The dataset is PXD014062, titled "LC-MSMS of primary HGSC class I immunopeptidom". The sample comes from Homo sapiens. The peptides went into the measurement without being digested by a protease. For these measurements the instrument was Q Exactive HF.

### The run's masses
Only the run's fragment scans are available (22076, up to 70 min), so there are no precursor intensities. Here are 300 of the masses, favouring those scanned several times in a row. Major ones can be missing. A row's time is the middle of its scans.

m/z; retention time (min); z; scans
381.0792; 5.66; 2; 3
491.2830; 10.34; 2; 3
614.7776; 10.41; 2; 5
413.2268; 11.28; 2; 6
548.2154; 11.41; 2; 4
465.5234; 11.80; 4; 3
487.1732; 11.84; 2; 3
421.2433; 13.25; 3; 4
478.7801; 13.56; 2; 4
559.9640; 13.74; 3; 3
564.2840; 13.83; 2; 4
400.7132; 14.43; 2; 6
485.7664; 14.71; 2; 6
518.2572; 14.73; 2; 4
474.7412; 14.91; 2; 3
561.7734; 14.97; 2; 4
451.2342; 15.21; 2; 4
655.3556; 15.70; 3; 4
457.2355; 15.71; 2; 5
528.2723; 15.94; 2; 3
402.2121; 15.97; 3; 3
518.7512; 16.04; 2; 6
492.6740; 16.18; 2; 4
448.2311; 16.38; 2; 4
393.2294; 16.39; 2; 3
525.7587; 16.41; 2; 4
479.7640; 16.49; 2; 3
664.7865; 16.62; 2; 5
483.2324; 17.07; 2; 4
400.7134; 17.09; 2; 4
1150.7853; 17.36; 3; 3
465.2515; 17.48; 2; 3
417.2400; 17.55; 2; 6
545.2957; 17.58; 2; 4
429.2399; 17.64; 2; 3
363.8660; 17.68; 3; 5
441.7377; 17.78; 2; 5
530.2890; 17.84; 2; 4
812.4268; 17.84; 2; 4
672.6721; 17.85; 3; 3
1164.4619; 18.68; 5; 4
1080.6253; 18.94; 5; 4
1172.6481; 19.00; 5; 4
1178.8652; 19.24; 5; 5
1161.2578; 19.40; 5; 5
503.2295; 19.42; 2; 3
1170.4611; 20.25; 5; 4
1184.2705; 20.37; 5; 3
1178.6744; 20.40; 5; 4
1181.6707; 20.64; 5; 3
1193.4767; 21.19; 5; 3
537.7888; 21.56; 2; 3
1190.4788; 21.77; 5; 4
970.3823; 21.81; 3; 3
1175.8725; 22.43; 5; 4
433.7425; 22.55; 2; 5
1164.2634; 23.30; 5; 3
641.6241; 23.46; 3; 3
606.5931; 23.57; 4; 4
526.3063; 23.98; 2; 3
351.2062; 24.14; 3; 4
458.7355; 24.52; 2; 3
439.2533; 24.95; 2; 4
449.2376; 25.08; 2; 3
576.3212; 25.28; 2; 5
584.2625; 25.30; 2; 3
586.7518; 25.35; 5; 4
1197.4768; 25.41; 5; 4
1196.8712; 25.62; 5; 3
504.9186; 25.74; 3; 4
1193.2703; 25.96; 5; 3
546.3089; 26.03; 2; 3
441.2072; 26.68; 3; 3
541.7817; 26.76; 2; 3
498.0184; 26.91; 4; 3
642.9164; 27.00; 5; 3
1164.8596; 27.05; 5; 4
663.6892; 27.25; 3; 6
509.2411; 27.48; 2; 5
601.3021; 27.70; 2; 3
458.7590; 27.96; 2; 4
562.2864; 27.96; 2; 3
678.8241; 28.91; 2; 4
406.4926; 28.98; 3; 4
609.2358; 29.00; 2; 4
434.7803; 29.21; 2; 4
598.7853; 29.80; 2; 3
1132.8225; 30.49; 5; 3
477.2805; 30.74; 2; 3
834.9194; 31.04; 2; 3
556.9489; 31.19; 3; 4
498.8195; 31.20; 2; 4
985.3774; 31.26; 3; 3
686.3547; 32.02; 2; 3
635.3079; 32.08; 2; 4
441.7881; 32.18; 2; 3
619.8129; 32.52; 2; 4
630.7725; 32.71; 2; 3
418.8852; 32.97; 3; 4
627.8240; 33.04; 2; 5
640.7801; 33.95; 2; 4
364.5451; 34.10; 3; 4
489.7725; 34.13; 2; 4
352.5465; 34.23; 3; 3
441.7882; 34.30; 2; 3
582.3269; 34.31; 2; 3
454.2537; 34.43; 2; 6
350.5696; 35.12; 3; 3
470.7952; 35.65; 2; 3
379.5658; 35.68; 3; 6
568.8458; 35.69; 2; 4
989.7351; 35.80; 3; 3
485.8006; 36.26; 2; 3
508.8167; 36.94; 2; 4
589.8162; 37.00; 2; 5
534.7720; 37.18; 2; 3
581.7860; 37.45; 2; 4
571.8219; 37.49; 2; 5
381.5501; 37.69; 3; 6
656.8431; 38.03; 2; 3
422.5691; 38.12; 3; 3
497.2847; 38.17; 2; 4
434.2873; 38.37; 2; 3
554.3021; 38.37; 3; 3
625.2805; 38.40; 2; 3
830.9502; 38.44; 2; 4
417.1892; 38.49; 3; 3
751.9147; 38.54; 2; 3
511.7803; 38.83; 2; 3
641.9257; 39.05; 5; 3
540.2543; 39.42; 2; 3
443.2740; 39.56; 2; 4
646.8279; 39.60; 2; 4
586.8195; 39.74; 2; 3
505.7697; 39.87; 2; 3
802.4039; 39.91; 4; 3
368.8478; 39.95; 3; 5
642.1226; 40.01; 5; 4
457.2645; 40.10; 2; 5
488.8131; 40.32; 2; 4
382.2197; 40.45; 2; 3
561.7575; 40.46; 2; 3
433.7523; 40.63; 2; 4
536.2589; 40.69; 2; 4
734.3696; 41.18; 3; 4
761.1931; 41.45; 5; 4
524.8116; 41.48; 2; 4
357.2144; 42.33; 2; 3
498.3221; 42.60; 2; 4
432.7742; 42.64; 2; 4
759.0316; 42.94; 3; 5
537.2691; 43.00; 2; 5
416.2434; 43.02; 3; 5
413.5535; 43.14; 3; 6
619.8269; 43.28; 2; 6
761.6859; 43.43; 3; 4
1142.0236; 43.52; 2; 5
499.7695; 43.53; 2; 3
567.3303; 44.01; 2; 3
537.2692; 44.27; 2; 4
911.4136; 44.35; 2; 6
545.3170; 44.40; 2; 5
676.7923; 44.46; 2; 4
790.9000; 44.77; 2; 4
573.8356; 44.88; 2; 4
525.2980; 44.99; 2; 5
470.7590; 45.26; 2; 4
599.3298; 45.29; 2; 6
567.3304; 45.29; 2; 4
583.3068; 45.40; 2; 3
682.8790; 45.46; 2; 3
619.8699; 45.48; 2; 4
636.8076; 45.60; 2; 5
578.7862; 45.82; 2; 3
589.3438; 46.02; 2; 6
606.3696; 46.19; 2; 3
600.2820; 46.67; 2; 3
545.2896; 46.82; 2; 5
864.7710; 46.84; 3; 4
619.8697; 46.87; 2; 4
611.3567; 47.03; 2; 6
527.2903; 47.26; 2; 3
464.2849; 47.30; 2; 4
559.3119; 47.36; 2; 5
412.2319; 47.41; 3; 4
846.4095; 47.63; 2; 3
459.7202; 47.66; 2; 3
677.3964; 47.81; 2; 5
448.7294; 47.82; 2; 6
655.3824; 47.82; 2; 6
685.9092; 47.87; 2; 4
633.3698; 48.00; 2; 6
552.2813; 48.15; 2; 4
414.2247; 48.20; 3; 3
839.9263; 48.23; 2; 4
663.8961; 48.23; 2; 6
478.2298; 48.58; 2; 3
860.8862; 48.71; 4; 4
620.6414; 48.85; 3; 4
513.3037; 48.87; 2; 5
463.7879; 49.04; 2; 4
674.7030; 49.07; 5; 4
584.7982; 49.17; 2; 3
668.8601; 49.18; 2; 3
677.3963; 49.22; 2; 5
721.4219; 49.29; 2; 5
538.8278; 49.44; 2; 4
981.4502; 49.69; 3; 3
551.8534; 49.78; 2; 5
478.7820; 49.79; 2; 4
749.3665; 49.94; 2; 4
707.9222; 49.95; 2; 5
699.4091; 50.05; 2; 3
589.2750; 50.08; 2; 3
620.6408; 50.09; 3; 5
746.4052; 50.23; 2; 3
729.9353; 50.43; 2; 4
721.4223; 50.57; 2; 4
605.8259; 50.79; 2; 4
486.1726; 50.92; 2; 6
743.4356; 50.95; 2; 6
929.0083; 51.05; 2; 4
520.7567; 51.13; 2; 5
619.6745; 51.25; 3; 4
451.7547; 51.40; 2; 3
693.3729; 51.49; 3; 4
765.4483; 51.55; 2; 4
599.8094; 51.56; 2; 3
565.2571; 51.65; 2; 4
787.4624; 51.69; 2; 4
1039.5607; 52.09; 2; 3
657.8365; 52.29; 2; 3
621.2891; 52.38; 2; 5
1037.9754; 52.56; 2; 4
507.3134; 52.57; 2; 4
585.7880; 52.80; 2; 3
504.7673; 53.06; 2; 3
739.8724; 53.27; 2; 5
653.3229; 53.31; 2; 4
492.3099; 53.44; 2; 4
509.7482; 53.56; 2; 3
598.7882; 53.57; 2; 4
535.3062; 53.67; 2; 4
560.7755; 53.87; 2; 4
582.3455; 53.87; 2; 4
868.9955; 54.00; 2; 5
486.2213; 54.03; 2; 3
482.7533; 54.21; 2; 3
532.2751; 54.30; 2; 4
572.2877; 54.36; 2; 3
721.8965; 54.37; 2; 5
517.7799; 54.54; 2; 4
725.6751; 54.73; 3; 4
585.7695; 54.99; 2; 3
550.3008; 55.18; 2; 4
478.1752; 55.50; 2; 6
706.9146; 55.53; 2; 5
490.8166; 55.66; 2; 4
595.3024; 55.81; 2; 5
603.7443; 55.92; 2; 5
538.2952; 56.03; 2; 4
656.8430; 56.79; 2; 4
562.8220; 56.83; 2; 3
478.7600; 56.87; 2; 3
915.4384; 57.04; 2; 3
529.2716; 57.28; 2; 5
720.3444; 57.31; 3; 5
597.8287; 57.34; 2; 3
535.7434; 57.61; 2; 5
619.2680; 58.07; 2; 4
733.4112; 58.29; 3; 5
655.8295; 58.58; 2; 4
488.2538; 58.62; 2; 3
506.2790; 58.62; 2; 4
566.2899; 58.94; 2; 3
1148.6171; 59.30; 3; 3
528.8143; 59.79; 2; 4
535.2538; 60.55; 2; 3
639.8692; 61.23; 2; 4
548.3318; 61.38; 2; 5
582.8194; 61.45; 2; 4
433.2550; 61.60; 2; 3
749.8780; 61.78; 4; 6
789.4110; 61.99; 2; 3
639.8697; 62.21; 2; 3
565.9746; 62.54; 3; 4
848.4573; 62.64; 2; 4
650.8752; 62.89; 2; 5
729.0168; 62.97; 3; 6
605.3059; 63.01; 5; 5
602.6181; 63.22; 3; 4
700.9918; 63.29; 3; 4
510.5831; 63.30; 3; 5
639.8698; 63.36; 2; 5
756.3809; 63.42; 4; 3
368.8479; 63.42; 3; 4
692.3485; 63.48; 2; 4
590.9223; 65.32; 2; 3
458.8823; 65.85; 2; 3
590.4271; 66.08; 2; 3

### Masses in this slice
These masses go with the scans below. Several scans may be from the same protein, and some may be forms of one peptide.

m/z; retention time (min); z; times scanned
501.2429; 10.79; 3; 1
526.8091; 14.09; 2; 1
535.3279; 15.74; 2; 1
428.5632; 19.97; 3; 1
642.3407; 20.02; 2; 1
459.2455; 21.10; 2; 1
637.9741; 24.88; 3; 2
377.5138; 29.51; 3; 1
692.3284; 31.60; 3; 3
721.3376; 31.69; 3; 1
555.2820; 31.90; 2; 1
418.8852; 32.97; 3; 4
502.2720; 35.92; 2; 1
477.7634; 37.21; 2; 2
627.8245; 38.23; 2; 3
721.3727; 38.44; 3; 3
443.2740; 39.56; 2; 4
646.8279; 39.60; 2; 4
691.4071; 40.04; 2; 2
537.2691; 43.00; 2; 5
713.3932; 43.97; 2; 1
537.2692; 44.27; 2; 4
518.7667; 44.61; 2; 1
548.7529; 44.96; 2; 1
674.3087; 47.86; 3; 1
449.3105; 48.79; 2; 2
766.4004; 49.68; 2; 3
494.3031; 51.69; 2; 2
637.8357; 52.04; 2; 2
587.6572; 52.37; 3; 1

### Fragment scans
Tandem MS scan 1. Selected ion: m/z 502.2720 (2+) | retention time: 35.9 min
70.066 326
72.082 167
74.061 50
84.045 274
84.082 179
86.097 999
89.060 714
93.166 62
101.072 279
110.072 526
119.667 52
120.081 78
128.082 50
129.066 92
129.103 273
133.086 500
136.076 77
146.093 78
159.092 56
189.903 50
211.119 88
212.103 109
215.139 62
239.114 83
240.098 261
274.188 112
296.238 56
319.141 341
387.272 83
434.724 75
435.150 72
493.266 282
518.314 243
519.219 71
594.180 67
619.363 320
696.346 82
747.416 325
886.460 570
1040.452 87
Leading candidate: QQQTMLRV, probability 99%
Peak assignments:
mz,ion
72.082,imm. V
74.061,imm. T
84.045,imm. Q-NH3
86.097,imm. L/I
101.072,a1
239.114,b2-H2O
240.098,b2-NH3
274.188,y2
387.272,y3
434.724,b7-H2O 2+
493.266,prec-H2O 2+
518.314,y4
619.363,y5
747.416,y6
886.460,b7

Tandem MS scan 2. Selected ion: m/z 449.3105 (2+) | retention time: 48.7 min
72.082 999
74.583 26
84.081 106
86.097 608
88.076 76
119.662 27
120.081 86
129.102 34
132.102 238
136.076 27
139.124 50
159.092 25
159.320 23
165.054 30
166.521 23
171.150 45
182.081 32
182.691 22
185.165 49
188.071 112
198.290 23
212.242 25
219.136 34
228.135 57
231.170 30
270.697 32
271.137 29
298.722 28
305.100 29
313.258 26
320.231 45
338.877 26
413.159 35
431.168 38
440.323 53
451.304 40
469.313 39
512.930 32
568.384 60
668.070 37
Leading candidate: VQKLVVVI, probability 95%
Peak assignments:
mz,ion
72.082,imm. V
84.081,imm. K-NH3
86.097,imm. L/I
132.102,y1
228.135,b2
231.170,y2
440.323,int. KLVV
451.304,b4-H2O
469.313,b4
568.384,b5

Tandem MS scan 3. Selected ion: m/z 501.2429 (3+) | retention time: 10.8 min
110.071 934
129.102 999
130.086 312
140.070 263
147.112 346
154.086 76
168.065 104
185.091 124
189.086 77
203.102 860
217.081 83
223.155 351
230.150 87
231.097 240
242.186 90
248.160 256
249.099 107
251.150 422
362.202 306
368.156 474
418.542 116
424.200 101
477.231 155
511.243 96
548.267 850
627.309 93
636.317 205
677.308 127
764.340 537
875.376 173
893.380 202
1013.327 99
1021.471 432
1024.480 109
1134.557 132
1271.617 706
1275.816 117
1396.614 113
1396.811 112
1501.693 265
Leading candidate: TEHLKESEADNTK, probability 99%
Peak assignments:
mz,ion
110.071,imm. H
129.102,y1-H2O
130.086,y1-NH3
147.112,y1
189.086,int. ES-CO
203.102,a2
217.081,int. ES
223.155,int. HL-CO
230.150,y2-H2O
231.097,b2
242.186,int. LK
248.160,y2
251.150,int. HL
362.202,y3
368.156,b3
477.231,y4
511.243,y9 2+
548.267,y5
627.309,y11-H2O 2+
636.317,y11 2+
677.308,y6
764.340,y7
875.376,y8-H2O
893.380,y8
1021.471,y9
1134.557,y10
1271.617,y11

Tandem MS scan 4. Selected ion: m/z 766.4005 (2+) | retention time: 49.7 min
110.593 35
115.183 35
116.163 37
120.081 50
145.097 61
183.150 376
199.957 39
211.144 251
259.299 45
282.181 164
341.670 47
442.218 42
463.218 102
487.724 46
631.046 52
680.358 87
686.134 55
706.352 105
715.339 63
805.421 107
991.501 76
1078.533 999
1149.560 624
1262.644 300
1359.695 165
Leading candidate: TAPLASWVRSPPSY, probability 99%
Peak assignments:
mz,ion
145.097,a2
183.150,int. PL-CO
211.144,int. PL
282.181,int. APL
463.218,y4
680.358,y12 2+
706.352,y6
805.421,y7
991.501,y8
1078.533,y9
1149.560,y10
1262.644,y11
1359.695,y12

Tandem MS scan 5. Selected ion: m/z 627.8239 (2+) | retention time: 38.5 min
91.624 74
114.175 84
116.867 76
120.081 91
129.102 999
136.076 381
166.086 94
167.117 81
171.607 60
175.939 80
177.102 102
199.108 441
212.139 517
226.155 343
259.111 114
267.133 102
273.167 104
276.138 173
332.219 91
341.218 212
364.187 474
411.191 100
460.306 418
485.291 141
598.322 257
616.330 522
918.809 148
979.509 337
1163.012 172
Leading candidate: KM[Oxidation]PKMKMPTF, probability 90%
Peak assignments:
mz,ion
120.081,imm. F
166.086,y1
212.139,b2-CH4SO
259.111,b2-NH3
267.133,y2
276.138,b2
364.187,y3
485.291,int. PKMK
616.330,int. PKMKM
979.509,y8

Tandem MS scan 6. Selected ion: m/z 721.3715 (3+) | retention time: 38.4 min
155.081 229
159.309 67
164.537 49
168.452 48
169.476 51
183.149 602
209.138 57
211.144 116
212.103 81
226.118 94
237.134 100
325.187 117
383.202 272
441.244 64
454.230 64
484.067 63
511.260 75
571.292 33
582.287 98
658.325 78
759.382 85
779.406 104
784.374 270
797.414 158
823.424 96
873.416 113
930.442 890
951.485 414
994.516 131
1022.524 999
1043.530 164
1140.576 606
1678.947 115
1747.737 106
Leading candidate: SKPNIEGAPGAPIGNTFQHVQ, probability 99%
Peak assignments:
mz,ion
155.081,int. PG
183.149,int. PI-CO
209.138,int. HV-CO
211.144,int. PI
212.103,int. PN
226.118,int. GAP
237.134,int. HV
325.187,int. PNI
383.202,y3
454.230,int. PNIE
511.260,y4
582.287,int. PNIEGA
658.325,y5
759.382,y6
779.406,b8-H2O
797.414,b8
873.416,y7
930.442,y8
951.485,b10
1022.524,b11
1043.530,y9
1140.576,y10

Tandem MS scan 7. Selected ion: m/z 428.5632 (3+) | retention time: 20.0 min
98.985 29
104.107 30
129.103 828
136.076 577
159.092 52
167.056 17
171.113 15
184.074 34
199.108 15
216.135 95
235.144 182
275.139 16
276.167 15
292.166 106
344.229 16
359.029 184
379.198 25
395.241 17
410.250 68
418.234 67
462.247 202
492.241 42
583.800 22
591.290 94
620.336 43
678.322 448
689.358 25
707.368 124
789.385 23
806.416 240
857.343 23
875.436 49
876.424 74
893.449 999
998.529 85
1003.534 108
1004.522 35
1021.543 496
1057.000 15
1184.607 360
Leading candidate: VYKSKSETRW, probability 99%
Peak assignments:
mz,ion
136.076,imm. Y
159.092,imm. W
216.135,int. KS
235.144,a2
292.166,int. YK
344.229,int. KSK
379.198,int. YKS
462.247,y3
583.800,y9-H2O 2+
591.290,y4
678.322,y5
789.385,y6-NH3
806.416,y6
875.436,y7-H2O
876.424,y7-NH3
893.449,y7
1003.534,y8-H2O
1004.522,y8-NH3
1021.543,y8
1184.607,y9

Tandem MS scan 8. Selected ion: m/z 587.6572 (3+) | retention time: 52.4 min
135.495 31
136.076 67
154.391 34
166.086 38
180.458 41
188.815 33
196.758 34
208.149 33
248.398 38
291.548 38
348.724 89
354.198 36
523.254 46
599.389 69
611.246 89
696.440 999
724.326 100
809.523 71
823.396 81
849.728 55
Leading candidate: TDHQELVEIPTRPLL, probability 90%
Peak assignments:
mz,ion
348.724,y6 2+
599.389,y5
611.246,b5
696.440,y6
724.326,b6
809.523,y7
823.396,b7

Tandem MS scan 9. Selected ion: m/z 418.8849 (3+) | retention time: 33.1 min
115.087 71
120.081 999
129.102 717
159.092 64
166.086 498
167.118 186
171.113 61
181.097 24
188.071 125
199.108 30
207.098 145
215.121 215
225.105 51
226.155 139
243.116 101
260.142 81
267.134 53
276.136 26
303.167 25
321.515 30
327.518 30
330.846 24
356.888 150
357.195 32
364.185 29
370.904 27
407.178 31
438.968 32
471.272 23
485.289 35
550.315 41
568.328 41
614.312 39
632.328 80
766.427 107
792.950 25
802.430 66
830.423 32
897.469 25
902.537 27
The same neutral mass as scan 5, in a different charge state, but 5 min earlier. A modification may sit on another residue here, which would move the fragments between the two sites. Recurring here: scan 5's y1, y2 and y3.
Leading candidate: KMPKM[Oxidation]KMPTF, probability 90%; else KMPKMKM[Oxidation]PTF, probability 10%
Same sequence; the site is what is uncertain.
Peak assignments (first sequence):
mz,ion
120.081,imm. F
166.086,y1
171.113,int. PT-CO
181.097,int. PT-H2O
199.108,int. PT
226.155,int. PK
243.116,b2-NH3
260.142,b2
267.134,y2
276.136,int. KM[Oxidation]
357.195,b3
364.185,y3
407.178,int. M[Oxidation]KM
485.289,b4
568.328,b5-CH4SO
614.312,b5-H2O
632.328,b5

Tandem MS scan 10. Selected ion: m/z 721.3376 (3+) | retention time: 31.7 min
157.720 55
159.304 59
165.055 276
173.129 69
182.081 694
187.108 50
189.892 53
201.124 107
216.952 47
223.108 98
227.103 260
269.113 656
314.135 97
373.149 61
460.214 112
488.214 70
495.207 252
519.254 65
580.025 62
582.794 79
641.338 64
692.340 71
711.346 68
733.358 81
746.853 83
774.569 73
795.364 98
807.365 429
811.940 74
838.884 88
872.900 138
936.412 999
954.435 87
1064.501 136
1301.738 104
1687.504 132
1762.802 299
Leading candidate: STDRSPYEKVSAGNGGSSLSY, probability 90%
Peak assignments:
mz,ion
173.129,int. SL-CO
182.081,y1
187.108,int. VS
201.124,int. SL
269.113,y2
460.214,b4
746.853,b14 2+
795.364,b16-NH3 2+
807.365,b7
838.884,b17-NH3 2+
936.412,b8
1064.501,b9
1762.802,b18-H2O

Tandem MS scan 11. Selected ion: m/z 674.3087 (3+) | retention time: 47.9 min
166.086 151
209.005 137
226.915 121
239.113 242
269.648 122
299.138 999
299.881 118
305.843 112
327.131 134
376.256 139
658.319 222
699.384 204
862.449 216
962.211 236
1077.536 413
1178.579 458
Leading candidate: YYYDTHTNTYYLRTF, probability 99%
Peak assignments:
mz,ion
166.086,y1
239.113,int. TH
299.138,a2
327.131,b2
658.319,y10 2+
699.384,y5
862.449,y6
1077.536,y8
1178.579,y9

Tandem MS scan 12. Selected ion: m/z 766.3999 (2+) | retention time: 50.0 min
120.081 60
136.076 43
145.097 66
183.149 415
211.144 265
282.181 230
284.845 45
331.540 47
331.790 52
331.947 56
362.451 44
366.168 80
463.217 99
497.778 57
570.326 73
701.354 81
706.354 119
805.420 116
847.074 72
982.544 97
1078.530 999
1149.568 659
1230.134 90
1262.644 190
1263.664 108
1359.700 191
The same precursor as scan 4 and at about the same time. Recurring here: scan 4's y4, y6, y7, y9, y10, y11 and y12.
Leading candidate: TAPLASWVRSPPSY, probability 99%
Peak assignments:
mz,ion
136.076,imm. Y
145.097,a2
183.149,int. PL-CO
211.144,int. PL
282.181,int. APL
366.168,y3
463.217,y4
706.354,y6
805.420,y7
982.544,b9
1078.530,y9
1149.568,y10
1262.644,y11
1359.700,y12

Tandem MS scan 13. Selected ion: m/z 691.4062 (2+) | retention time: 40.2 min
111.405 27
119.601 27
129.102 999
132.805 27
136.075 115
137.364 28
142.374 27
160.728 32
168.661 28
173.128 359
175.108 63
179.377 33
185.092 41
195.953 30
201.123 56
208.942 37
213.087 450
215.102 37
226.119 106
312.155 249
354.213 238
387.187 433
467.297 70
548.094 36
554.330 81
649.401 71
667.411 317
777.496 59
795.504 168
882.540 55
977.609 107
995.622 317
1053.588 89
Leading candidate: SIKPQKISIPDVG, probability 99%
Peak assignments:
mz,ion
173.128,a2
175.108,y2
201.123,b2
312.155,int. PDV
354.213,int. KPQ
387.187,y4
467.297,int. IKPQ
554.330,b5
667.411,int. PQKISI
777.496,b7-H2O
795.504,b7
882.540,b8
977.609,b9-H2O
995.622,b9
1053.588,y10

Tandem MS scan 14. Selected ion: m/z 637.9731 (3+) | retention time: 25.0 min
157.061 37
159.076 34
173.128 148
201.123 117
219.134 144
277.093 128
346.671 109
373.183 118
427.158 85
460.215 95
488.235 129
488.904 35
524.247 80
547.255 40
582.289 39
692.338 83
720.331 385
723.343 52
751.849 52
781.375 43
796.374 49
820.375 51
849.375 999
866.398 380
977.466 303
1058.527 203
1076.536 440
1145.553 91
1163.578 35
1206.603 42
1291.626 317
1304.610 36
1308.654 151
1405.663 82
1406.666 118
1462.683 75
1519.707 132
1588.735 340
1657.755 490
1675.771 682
Leading candidate: TDRSPYEKVSAGNGGSSLS, probability 99%
Peak assignments:
mz,ion
159.076,int. SA
201.123,y2-H2O
219.134,y2
373.183,b3
460.215,b4
582.289,b10 2+
692.338,a6
720.331,b6
723.343,b14-NH3 2+
751.849,b15-NH3 2+
849.375,b7
977.466,b8
1058.527,b9-H2O
1076.536,b9
1145.553,b10-H2O
1163.578,b10
1291.626,b12
1405.663,b13
1406.666,b13 isotope
1462.683,b14
1519.707,b15
1588.735,b16-H2O
1675.771,b17-H2O

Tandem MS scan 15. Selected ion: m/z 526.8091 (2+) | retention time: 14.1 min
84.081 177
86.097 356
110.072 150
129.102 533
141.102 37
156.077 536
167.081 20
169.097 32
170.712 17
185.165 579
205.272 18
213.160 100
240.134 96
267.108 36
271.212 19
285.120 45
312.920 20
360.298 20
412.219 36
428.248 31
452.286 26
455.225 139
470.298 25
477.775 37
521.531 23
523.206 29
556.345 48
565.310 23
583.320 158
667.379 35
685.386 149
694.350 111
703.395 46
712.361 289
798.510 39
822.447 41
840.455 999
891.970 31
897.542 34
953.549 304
Leading candidate: VIKEKGLEH, probability 99%
Peak assignments:
mz,ion
84.081,imm. K-NH3
86.097,imm. L/I
110.072,imm. H
156.077,y1
185.165,a2
213.160,b2
267.108,y2-H2O
285.120,y2
412.219,y7-NH3 2+
428.248,int. EKGL
452.286,b4-H2O
455.225,y4
470.298,b4
565.310,y5-H2O
583.320,y5
694.350,y6-H2O
712.361,y6
822.447,y7-H2O
840.455,y7
897.542,b8
953.549,y8

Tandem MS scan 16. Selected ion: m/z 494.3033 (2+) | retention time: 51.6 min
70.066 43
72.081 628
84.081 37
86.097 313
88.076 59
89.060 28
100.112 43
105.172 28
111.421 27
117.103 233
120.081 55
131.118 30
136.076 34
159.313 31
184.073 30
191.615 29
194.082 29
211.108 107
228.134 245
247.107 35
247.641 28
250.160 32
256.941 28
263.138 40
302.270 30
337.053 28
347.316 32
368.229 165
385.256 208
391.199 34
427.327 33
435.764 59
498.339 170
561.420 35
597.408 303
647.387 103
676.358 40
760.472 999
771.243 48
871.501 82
Leading candidate: VQYVLPRL, probability 85%; else other, probability 15%
Peak assignments:
mz,ion
70.066,imm. P
72.081,imm. V
86.097,imm. L/I
136.076,imm. Y
211.108,b2-NH3
228.134,b2
263.138,int. YV
368.229,y3-NH3
385.256,y3
391.199,b3
498.339,y4
597.408,y5
760.472,y6
871.501,y7-NH3

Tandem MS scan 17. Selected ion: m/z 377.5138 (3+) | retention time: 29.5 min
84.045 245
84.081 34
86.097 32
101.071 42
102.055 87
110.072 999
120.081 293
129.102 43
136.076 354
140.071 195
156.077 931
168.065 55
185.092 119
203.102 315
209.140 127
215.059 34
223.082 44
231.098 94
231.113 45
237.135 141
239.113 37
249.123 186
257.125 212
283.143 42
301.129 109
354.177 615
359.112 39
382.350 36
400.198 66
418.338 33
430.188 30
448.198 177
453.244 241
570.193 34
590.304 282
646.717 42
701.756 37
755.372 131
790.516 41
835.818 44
Leading candidate: TEFYHVPTH, probability 99%
Peak assignments:
mz,ion
84.045,imm. E-H2O
102.055,imm. E
110.072,imm. H
120.081,imm. F
136.076,imm. Y
156.077,y1
203.102,a2
209.140,int. HV-CO
231.098,b2
237.135,int. HV
239.113,y2-H2O
257.125,y2
301.129,int. YH
354.177,y3
400.198,int. YHV
448.198,int. FYH
453.244,y4
590.304,y5

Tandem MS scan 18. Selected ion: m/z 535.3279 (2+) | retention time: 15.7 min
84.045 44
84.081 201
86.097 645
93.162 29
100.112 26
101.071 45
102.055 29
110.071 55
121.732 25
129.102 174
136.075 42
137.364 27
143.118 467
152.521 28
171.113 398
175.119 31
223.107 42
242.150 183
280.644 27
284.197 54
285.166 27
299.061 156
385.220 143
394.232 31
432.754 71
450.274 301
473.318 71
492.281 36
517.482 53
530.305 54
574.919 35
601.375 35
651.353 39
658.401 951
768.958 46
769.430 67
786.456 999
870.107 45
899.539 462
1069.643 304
Leading candidate: AVIQGQAVRK, probability 99%
Peak assignments:
mz,ion
84.045,imm. Q-NH3
84.081,imm. K-NH3
86.097,imm. L/I
101.071,imm. Q
129.102,y1-H2O
143.118,a2
171.113,b2
242.150,int. IQ
284.197,b3
385.220,y7-NH3 2+
450.274,y8 2+
473.318,y4
601.375,y5
658.401,y6
769.430,y7-NH3
786.456,y7
899.539,y8
1069.643,prec

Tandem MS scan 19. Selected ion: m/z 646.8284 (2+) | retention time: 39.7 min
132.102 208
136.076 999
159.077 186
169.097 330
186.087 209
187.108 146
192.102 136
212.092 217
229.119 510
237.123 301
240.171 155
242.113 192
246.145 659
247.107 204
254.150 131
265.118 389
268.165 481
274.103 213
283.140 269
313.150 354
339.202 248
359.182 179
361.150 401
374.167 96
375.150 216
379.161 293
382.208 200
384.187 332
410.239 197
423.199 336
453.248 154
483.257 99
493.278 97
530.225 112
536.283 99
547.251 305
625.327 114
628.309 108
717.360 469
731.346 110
Leading candidate: YTNPAVAATSANL, probability 99%
Peak assignments:
mz,ion
132.102,y1
136.076,imm. Y
159.077,int. SA
169.097,int. PA
186.087,int. AN
229.119,y2-NH3
237.123,a2
246.145,y2
247.107,b2-H2O
265.118,b2
268.165,int. PAV
283.140,int. NPA
313.150,int. TNP
339.202,int. PAVA
361.150,b3-H2O
374.167,int. TSAN
379.161,b3
382.208,int. NPAV
384.187,int. TNPA
410.239,int. PAVAA
530.225,b5-NH3
547.251,b5
628.309,b6-H2O
717.360,b7

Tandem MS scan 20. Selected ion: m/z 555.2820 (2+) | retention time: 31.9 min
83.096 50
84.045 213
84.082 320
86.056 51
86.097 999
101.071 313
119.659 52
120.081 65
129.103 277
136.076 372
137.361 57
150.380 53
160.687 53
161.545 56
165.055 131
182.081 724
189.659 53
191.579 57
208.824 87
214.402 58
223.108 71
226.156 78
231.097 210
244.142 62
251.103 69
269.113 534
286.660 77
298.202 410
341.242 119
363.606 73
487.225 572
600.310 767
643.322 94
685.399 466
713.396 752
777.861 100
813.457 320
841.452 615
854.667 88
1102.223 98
Leading candidate: SRNEIIQSY, probability 98%
Peak assignments:
mz,ion
84.045,imm. E-H2O
86.097,imm. L/I
101.071,imm. Q
136.076,imm. Y
182.081,y1
244.142,b2
251.103,y2-H2O
269.113,y2
487.225,b4
600.310,b5
685.399,a6
713.396,b6
813.457,a7
841.452,b7

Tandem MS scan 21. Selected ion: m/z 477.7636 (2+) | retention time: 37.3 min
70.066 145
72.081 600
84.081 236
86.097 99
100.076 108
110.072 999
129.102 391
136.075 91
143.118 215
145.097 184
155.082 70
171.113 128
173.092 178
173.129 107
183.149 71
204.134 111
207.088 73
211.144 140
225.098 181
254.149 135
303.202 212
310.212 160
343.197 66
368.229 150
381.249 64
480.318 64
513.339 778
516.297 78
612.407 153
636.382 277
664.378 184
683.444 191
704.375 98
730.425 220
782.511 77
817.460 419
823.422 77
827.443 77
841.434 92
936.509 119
Leading candidate: HSTIMPRL, probability 95%
Peak assignments:
mz,ion
70.066,imm. P
86.097,imm. L/I
110.072,imm. H
207.088,b2-H2O
225.098,b2
368.229,y3-NH3
516.297,y4
730.425,y6
817.460,y7
823.422,b7

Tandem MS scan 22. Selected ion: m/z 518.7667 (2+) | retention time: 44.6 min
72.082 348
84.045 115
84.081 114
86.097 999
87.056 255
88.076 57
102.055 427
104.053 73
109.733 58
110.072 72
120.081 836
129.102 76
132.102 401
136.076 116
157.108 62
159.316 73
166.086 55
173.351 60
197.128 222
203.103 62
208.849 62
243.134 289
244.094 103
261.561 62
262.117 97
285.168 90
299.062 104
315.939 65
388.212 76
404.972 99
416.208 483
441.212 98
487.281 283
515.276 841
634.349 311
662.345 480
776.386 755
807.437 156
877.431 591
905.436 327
Leading candidate: RQMVFNEI, probability 99%
Peak assignments:
mz,ion
72.082,imm. V
84.045,imm. E-H2O
86.097,imm. L/I
87.056,imm. N
102.055,imm. E
104.053,imm. M
120.081,imm. F
132.102,y1
243.134,y2-H2O
244.094,int. NE
262.117,int. FN
285.168,b2
388.212,a3
416.208,b3
487.281,a4
515.276,b4
634.349,a5
662.345,b5
776.386,b6
877.431,a7
905.436,b7

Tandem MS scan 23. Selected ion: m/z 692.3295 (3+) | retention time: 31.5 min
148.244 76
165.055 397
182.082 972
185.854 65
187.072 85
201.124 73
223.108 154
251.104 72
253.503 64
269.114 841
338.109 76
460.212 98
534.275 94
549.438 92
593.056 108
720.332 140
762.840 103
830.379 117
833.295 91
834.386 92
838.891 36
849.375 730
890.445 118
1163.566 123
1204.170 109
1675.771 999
Against scan 10, the neutral mass is about 87.02 Da lighter. Recurring here: that scan's y1 and y2. Moved by the same mass: that scan's b7 to 720.332 (b6 here), b8 to 849.375 (b7 here).
Leading candidate: TDRSPYEKVSAGNGGSSLSY, probability 90%
Peak assignments:
mz,ion
182.082,y1
201.124,int. SL
251.104,y2-H2O
269.114,y2
460.212,b4
720.332,b6
849.375,b7
1163.566,b10
1675.771,b17-H2O

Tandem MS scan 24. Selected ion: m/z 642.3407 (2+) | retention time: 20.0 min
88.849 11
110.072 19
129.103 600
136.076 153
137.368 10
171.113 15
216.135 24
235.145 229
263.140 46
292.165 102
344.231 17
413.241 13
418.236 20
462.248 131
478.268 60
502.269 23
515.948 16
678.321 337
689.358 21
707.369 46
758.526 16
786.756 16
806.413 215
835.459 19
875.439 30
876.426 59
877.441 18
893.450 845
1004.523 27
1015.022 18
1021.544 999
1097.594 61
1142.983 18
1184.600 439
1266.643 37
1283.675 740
The same neutral mass as scan 7, at another charge and at about the same time. The peaks in common include that scan's y3, y5, y6, y7, y8 and y9.
Leading candidate: VYKSKSETRW, probability 99%
Peak assignments:
mz,ion
136.076,imm. Y
216.135,int. KS
235.145,a2
263.140,b2
292.165,int. YK
344.231,int. KSK
462.248,y3
478.268,b4
502.269,y8-H2O 2+
678.321,y5
806.413,y6
875.439,y7-H2O
876.426,y7-NH3
893.450,y7
1004.523,y8-NH3
1021.544,y8
1184.600,y9
1283.675,prec

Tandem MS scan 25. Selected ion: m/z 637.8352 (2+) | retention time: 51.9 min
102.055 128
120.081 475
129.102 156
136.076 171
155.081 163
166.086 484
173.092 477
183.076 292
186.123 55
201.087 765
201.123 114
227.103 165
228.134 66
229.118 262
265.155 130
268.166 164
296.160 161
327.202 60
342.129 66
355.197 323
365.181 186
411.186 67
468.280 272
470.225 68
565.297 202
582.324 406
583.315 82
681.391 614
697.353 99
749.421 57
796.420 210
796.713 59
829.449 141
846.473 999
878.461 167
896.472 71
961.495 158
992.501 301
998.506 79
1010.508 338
Leading candidate: EAIDPEKLNVF, probability 99%
Peak assignments:
mz,ion
102.055,a1
120.081,imm. F
166.086,y1
173.092,a2
183.076,b2-H2O
201.087,b2
201.123,int. ID-CO
227.103,int. PE
228.134,int. LN
229.118,int. ID
265.155,y2
296.160,b3-H2O
327.202,int. LNV
342.129,int. DPE
355.197,int. PEK
411.186,b4-H2O
468.280,int. PEKL
470.225,int. DPEK
582.324,int. PEKLN
681.391,int. PEKLNV
749.421,y6
829.449,y7-NH3
846.473,y7
878.461,b8-H2O
896.472,b8
961.495,y8
992.501,b9-H2O
1010.508,b9

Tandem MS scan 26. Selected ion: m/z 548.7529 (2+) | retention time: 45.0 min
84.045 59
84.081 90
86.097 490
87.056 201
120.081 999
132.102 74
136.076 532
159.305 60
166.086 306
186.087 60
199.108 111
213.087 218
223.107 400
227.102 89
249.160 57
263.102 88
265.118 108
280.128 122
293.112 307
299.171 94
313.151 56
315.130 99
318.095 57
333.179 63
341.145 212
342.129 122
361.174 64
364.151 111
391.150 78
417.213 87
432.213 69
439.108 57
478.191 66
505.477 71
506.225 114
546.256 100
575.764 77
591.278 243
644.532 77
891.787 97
Leading candidate: YEANLPENF, probability 95%
Peak assignments:
mz,ion
84.045,imm. E-H2O
86.097,imm. L/I
87.056,imm. N
120.081,imm. F
136.076,imm. Y
166.086,y1
186.087,int. AN
199.108,int. PE-CO
227.102,int. PE
263.102,y2-NH3
265.118,a2
280.128,y2
293.112,b2
299.171,int. ANL
315.130,int. EAN
341.145,int. PEN
364.151,b3
478.191,b4
506.225,y4
591.278,b5

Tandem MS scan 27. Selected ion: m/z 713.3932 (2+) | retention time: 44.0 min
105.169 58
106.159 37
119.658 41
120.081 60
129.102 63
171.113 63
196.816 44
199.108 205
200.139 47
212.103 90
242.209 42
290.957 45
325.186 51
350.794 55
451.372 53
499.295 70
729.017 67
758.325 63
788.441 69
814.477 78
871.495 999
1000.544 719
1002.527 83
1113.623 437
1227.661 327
Leading candidate: TPNLEGTLTGPRLG, probability 90%
Peak assignments:
mz,ion
171.113,a2
199.108,b2
212.103,int. PN
325.186,int. PNL
499.295,y5
814.477,y8
871.495,y9
1000.544,y10
1113.623,y11
1227.661,y12

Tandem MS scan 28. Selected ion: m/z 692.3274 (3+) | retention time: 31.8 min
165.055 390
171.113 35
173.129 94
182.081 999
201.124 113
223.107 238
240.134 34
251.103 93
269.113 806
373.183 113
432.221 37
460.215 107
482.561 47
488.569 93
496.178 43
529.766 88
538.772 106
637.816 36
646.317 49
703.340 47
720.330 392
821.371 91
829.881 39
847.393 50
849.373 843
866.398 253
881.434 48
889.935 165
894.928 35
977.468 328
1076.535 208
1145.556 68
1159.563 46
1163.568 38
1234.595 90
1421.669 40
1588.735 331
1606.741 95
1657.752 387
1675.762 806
The same precursor as scan 23 and at about the same time. The peaks in common include that scan's b4, b6, b7, b10, y1 and y2.
Leading candidate: TDRSPYEKVSAGNGGSSLSY, probability 99%
Peak assignments:
mz,ion
173.129,int. SL-CO
182.081,y1
201.124,int. SL
251.103,y2-H2O
269.113,y2
373.183,b3
432.221,a4
460.215,b4
529.766,b9-H2O 2+
538.772,b9 2+
646.317,b12 2+
703.340,b13 2+
720.330,b6
847.393,b17 2+
849.373,b7
894.928,b18-H2O 2+
977.468,b8
1076.535,b9
1145.556,b10-H2O
1163.568,b10
1234.595,b11
1588.735,b16-H2O
1606.741,b16
1675.762,b17-H2O

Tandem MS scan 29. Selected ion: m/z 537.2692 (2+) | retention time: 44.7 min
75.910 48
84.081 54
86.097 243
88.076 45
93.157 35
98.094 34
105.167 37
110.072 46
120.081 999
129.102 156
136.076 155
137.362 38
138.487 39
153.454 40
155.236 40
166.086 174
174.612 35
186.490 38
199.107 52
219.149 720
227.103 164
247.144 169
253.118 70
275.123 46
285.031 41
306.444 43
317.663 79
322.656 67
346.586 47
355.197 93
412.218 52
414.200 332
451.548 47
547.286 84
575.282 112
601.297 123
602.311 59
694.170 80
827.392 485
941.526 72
Leading candidate: VFPEKGYSF, probability 75%; else other, probability 25%
Peak assignments:
mz,ion
84.081,imm. K-NH3
120.081,imm. F
136.076,imm. Y
166.086,y1
199.107,int. PE-CO
219.149,a2
227.103,int. PE
247.144,b2
253.118,y2
355.197,int. PEK
412.218,int. PEKG
414.200,y7 2+
575.282,int. PEKGY
601.297,y5
827.392,y7

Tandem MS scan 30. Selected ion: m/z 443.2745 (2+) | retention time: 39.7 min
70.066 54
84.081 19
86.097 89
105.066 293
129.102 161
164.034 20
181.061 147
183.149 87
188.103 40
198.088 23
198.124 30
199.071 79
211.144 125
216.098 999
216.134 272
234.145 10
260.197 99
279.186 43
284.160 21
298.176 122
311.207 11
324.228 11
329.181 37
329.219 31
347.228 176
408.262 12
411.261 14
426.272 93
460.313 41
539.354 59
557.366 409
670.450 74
Leading candidate: SQIPLSKI, probability 95%
Peak assignments:
mz,ion
70.066,imm. P
84.081,imm. K-NH3
86.097,imm. L/I
183.149,int. IP-CO
188.103,a2
198.088,b2-H2O
198.124,int. SK-H2O
199.071,b2-NH3
211.144,int. IP
216.098,b2
216.134,int. SK
260.197,y2
279.186,y5 2+
298.176,int. PLS
324.228,int. IPL
329.181,b3
329.219,y3-H2O
347.228,y3
411.261,int. IPLS
426.272,int. PLSK
460.313,y4
539.354,y5-H2O
557.366,y5
670.450,y6

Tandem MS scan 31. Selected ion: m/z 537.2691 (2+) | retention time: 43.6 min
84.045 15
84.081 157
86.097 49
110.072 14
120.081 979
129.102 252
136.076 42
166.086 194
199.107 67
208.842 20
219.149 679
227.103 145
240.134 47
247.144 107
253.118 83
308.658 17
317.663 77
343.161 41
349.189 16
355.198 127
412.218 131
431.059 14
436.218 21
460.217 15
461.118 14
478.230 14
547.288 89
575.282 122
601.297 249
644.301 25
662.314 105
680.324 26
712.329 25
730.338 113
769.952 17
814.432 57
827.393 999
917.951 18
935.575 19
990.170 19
Leading candidate: VFPEKGYSF, probability 90%
Peak assignments:
mz,ion
84.045,imm. E-H2O
84.081,imm. K-NH3
120.081,imm. F
136.076,imm. Y
166.086,y1
199.107,int. PE-CO
219.149,a2
227.103,int. PE
247.144,b2
253.118,y2
349.189,int. KGY
355.198,int. PEK
412.218,int. PEKG
436.218,int. KGYS
478.230,int. EKGY
575.282,int. PEKGY
601.297,y5
662.314,int. PEKGYS
712.329,y6-H2O
730.338,y6
827.393,y7

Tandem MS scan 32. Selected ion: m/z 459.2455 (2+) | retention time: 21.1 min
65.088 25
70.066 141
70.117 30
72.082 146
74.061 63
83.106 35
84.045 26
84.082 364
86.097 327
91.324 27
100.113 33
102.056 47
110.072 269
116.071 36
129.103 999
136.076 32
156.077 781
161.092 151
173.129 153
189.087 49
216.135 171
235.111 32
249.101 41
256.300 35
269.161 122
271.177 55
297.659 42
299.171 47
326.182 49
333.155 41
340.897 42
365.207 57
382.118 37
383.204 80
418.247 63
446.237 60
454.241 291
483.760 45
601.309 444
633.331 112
Leading candidate: TSKFAGGLH, probability 99%
Peak assignments:
mz,ion
74.061,a1
84.082,imm. K-NH3
86.097,imm. L/I
110.072,imm. H
156.077,y1
161.092,a2
189.087,b2
216.135,int. SK
269.161,y2
299.171,b3-H2O
326.182,y3
333.155,int. FAGG
365.207,y7 2+
383.204,y4
446.237,b4-H2O
454.241,y5
601.309,y6

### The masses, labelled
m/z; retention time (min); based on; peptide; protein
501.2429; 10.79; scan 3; TEHLKESEADNTK; PDLIM5
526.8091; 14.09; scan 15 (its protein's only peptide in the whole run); VIKEKGLEH; ENY2 (rests on one peptide)
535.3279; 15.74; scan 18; AVIQGQAVRK; MISP
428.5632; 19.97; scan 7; VYKSKSETRW; PRRC2C
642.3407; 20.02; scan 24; VYKSKSETRW; PRRC2C
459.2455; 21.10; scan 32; TSKFAGGLH; AHNAK
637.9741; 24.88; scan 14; TDRSPYEKVSAGNGGSSLS; MUC1
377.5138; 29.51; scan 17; TEFYHVPTH; PDLIM5
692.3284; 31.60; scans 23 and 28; TDRSPYEKVSAGNGGSSLSY; MUC1
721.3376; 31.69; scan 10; STDRSPYEKVSAGNGGSSLSY; MUC1
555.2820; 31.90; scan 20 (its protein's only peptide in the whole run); SRNEIIQSY; MED26 (rests on one peptide)
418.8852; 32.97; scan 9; KMPKM[Oxidation]KMPTF (site uncertain); AHNAK
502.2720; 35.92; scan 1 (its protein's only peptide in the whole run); QQQTMLRV; PACS1 (rests on one peptide)
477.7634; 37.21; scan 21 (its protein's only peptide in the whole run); HSTIMPRL; MCM4 (rests on one peptide)
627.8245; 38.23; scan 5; KM[Oxidation]PKMKMPTF; AHNAK
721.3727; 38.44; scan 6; SKPNIEGAPGAPIGNTFQHVQ; SEC31A
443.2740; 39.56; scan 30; SQIPLSKI; XRCC5
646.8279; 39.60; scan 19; YTNPAVAATSANL; MUC1
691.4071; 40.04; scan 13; SIKPQKISIPDVG; AHNAK
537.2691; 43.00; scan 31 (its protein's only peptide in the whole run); VFPEKGYSF; TIAL1 (rests on one peptide)
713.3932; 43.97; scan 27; TPNLEGTLTGPRLG; AHNAK
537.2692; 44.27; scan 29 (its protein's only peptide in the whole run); VFPEKGYSF (uncertain); TIAL1, if the peptide is right (rests on one peptide)
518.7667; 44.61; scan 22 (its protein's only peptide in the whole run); RQMVFNEI; PUM2 (rests on one peptide)
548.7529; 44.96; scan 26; YEANLPENF; SMAP1
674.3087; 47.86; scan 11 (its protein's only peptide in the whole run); YYYDTHTNTYYLRTF; SLC12A2 (rests on one peptide)
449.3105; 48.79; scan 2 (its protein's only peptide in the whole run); VQKLVVVI; MAD2L1 (rests on one peptide)
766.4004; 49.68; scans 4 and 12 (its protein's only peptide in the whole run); TAPLASWVRSPPSY; SYNPO (rests on one peptide)
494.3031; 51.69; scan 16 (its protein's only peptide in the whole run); VQYVLPRL; SOS1 (rests on one peptide)
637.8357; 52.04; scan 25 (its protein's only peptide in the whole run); EAIDPEKLNVF; ERBB4 (rests on one peptide)
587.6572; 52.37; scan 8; TDHQELVEIPTRPLL; MISP

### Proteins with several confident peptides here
- Scans 3 and 17: 2 peptides of PDZ and LIM domain protein 5 (PDLIM5, Q96HC4). These scans cover residues 248-256 and 292-304 of its 596 residues.
- Scans 5, 9, 13, 27 and 32: 4 peptides of Neuroblast differentiation-associated protein AHNAK (AHNAK, Q09666). These scans cover residues 545-558, 627-636, 1445-1457 and 5610-5618 of its 5890 residues.
- Scans 8 and 18: 2 peptides of Mitotic interactor and substrate of PLK1 (MISP, Q8IVT2). These scans cover residues 145-154 and 317-331 of its 679 residues.
- Scans 10, 14, 19, 23 and 28: 4 peptides of Mucin-1 (MUC1, P15941). These scans cover residues 1223-1255 of its 1255 residues.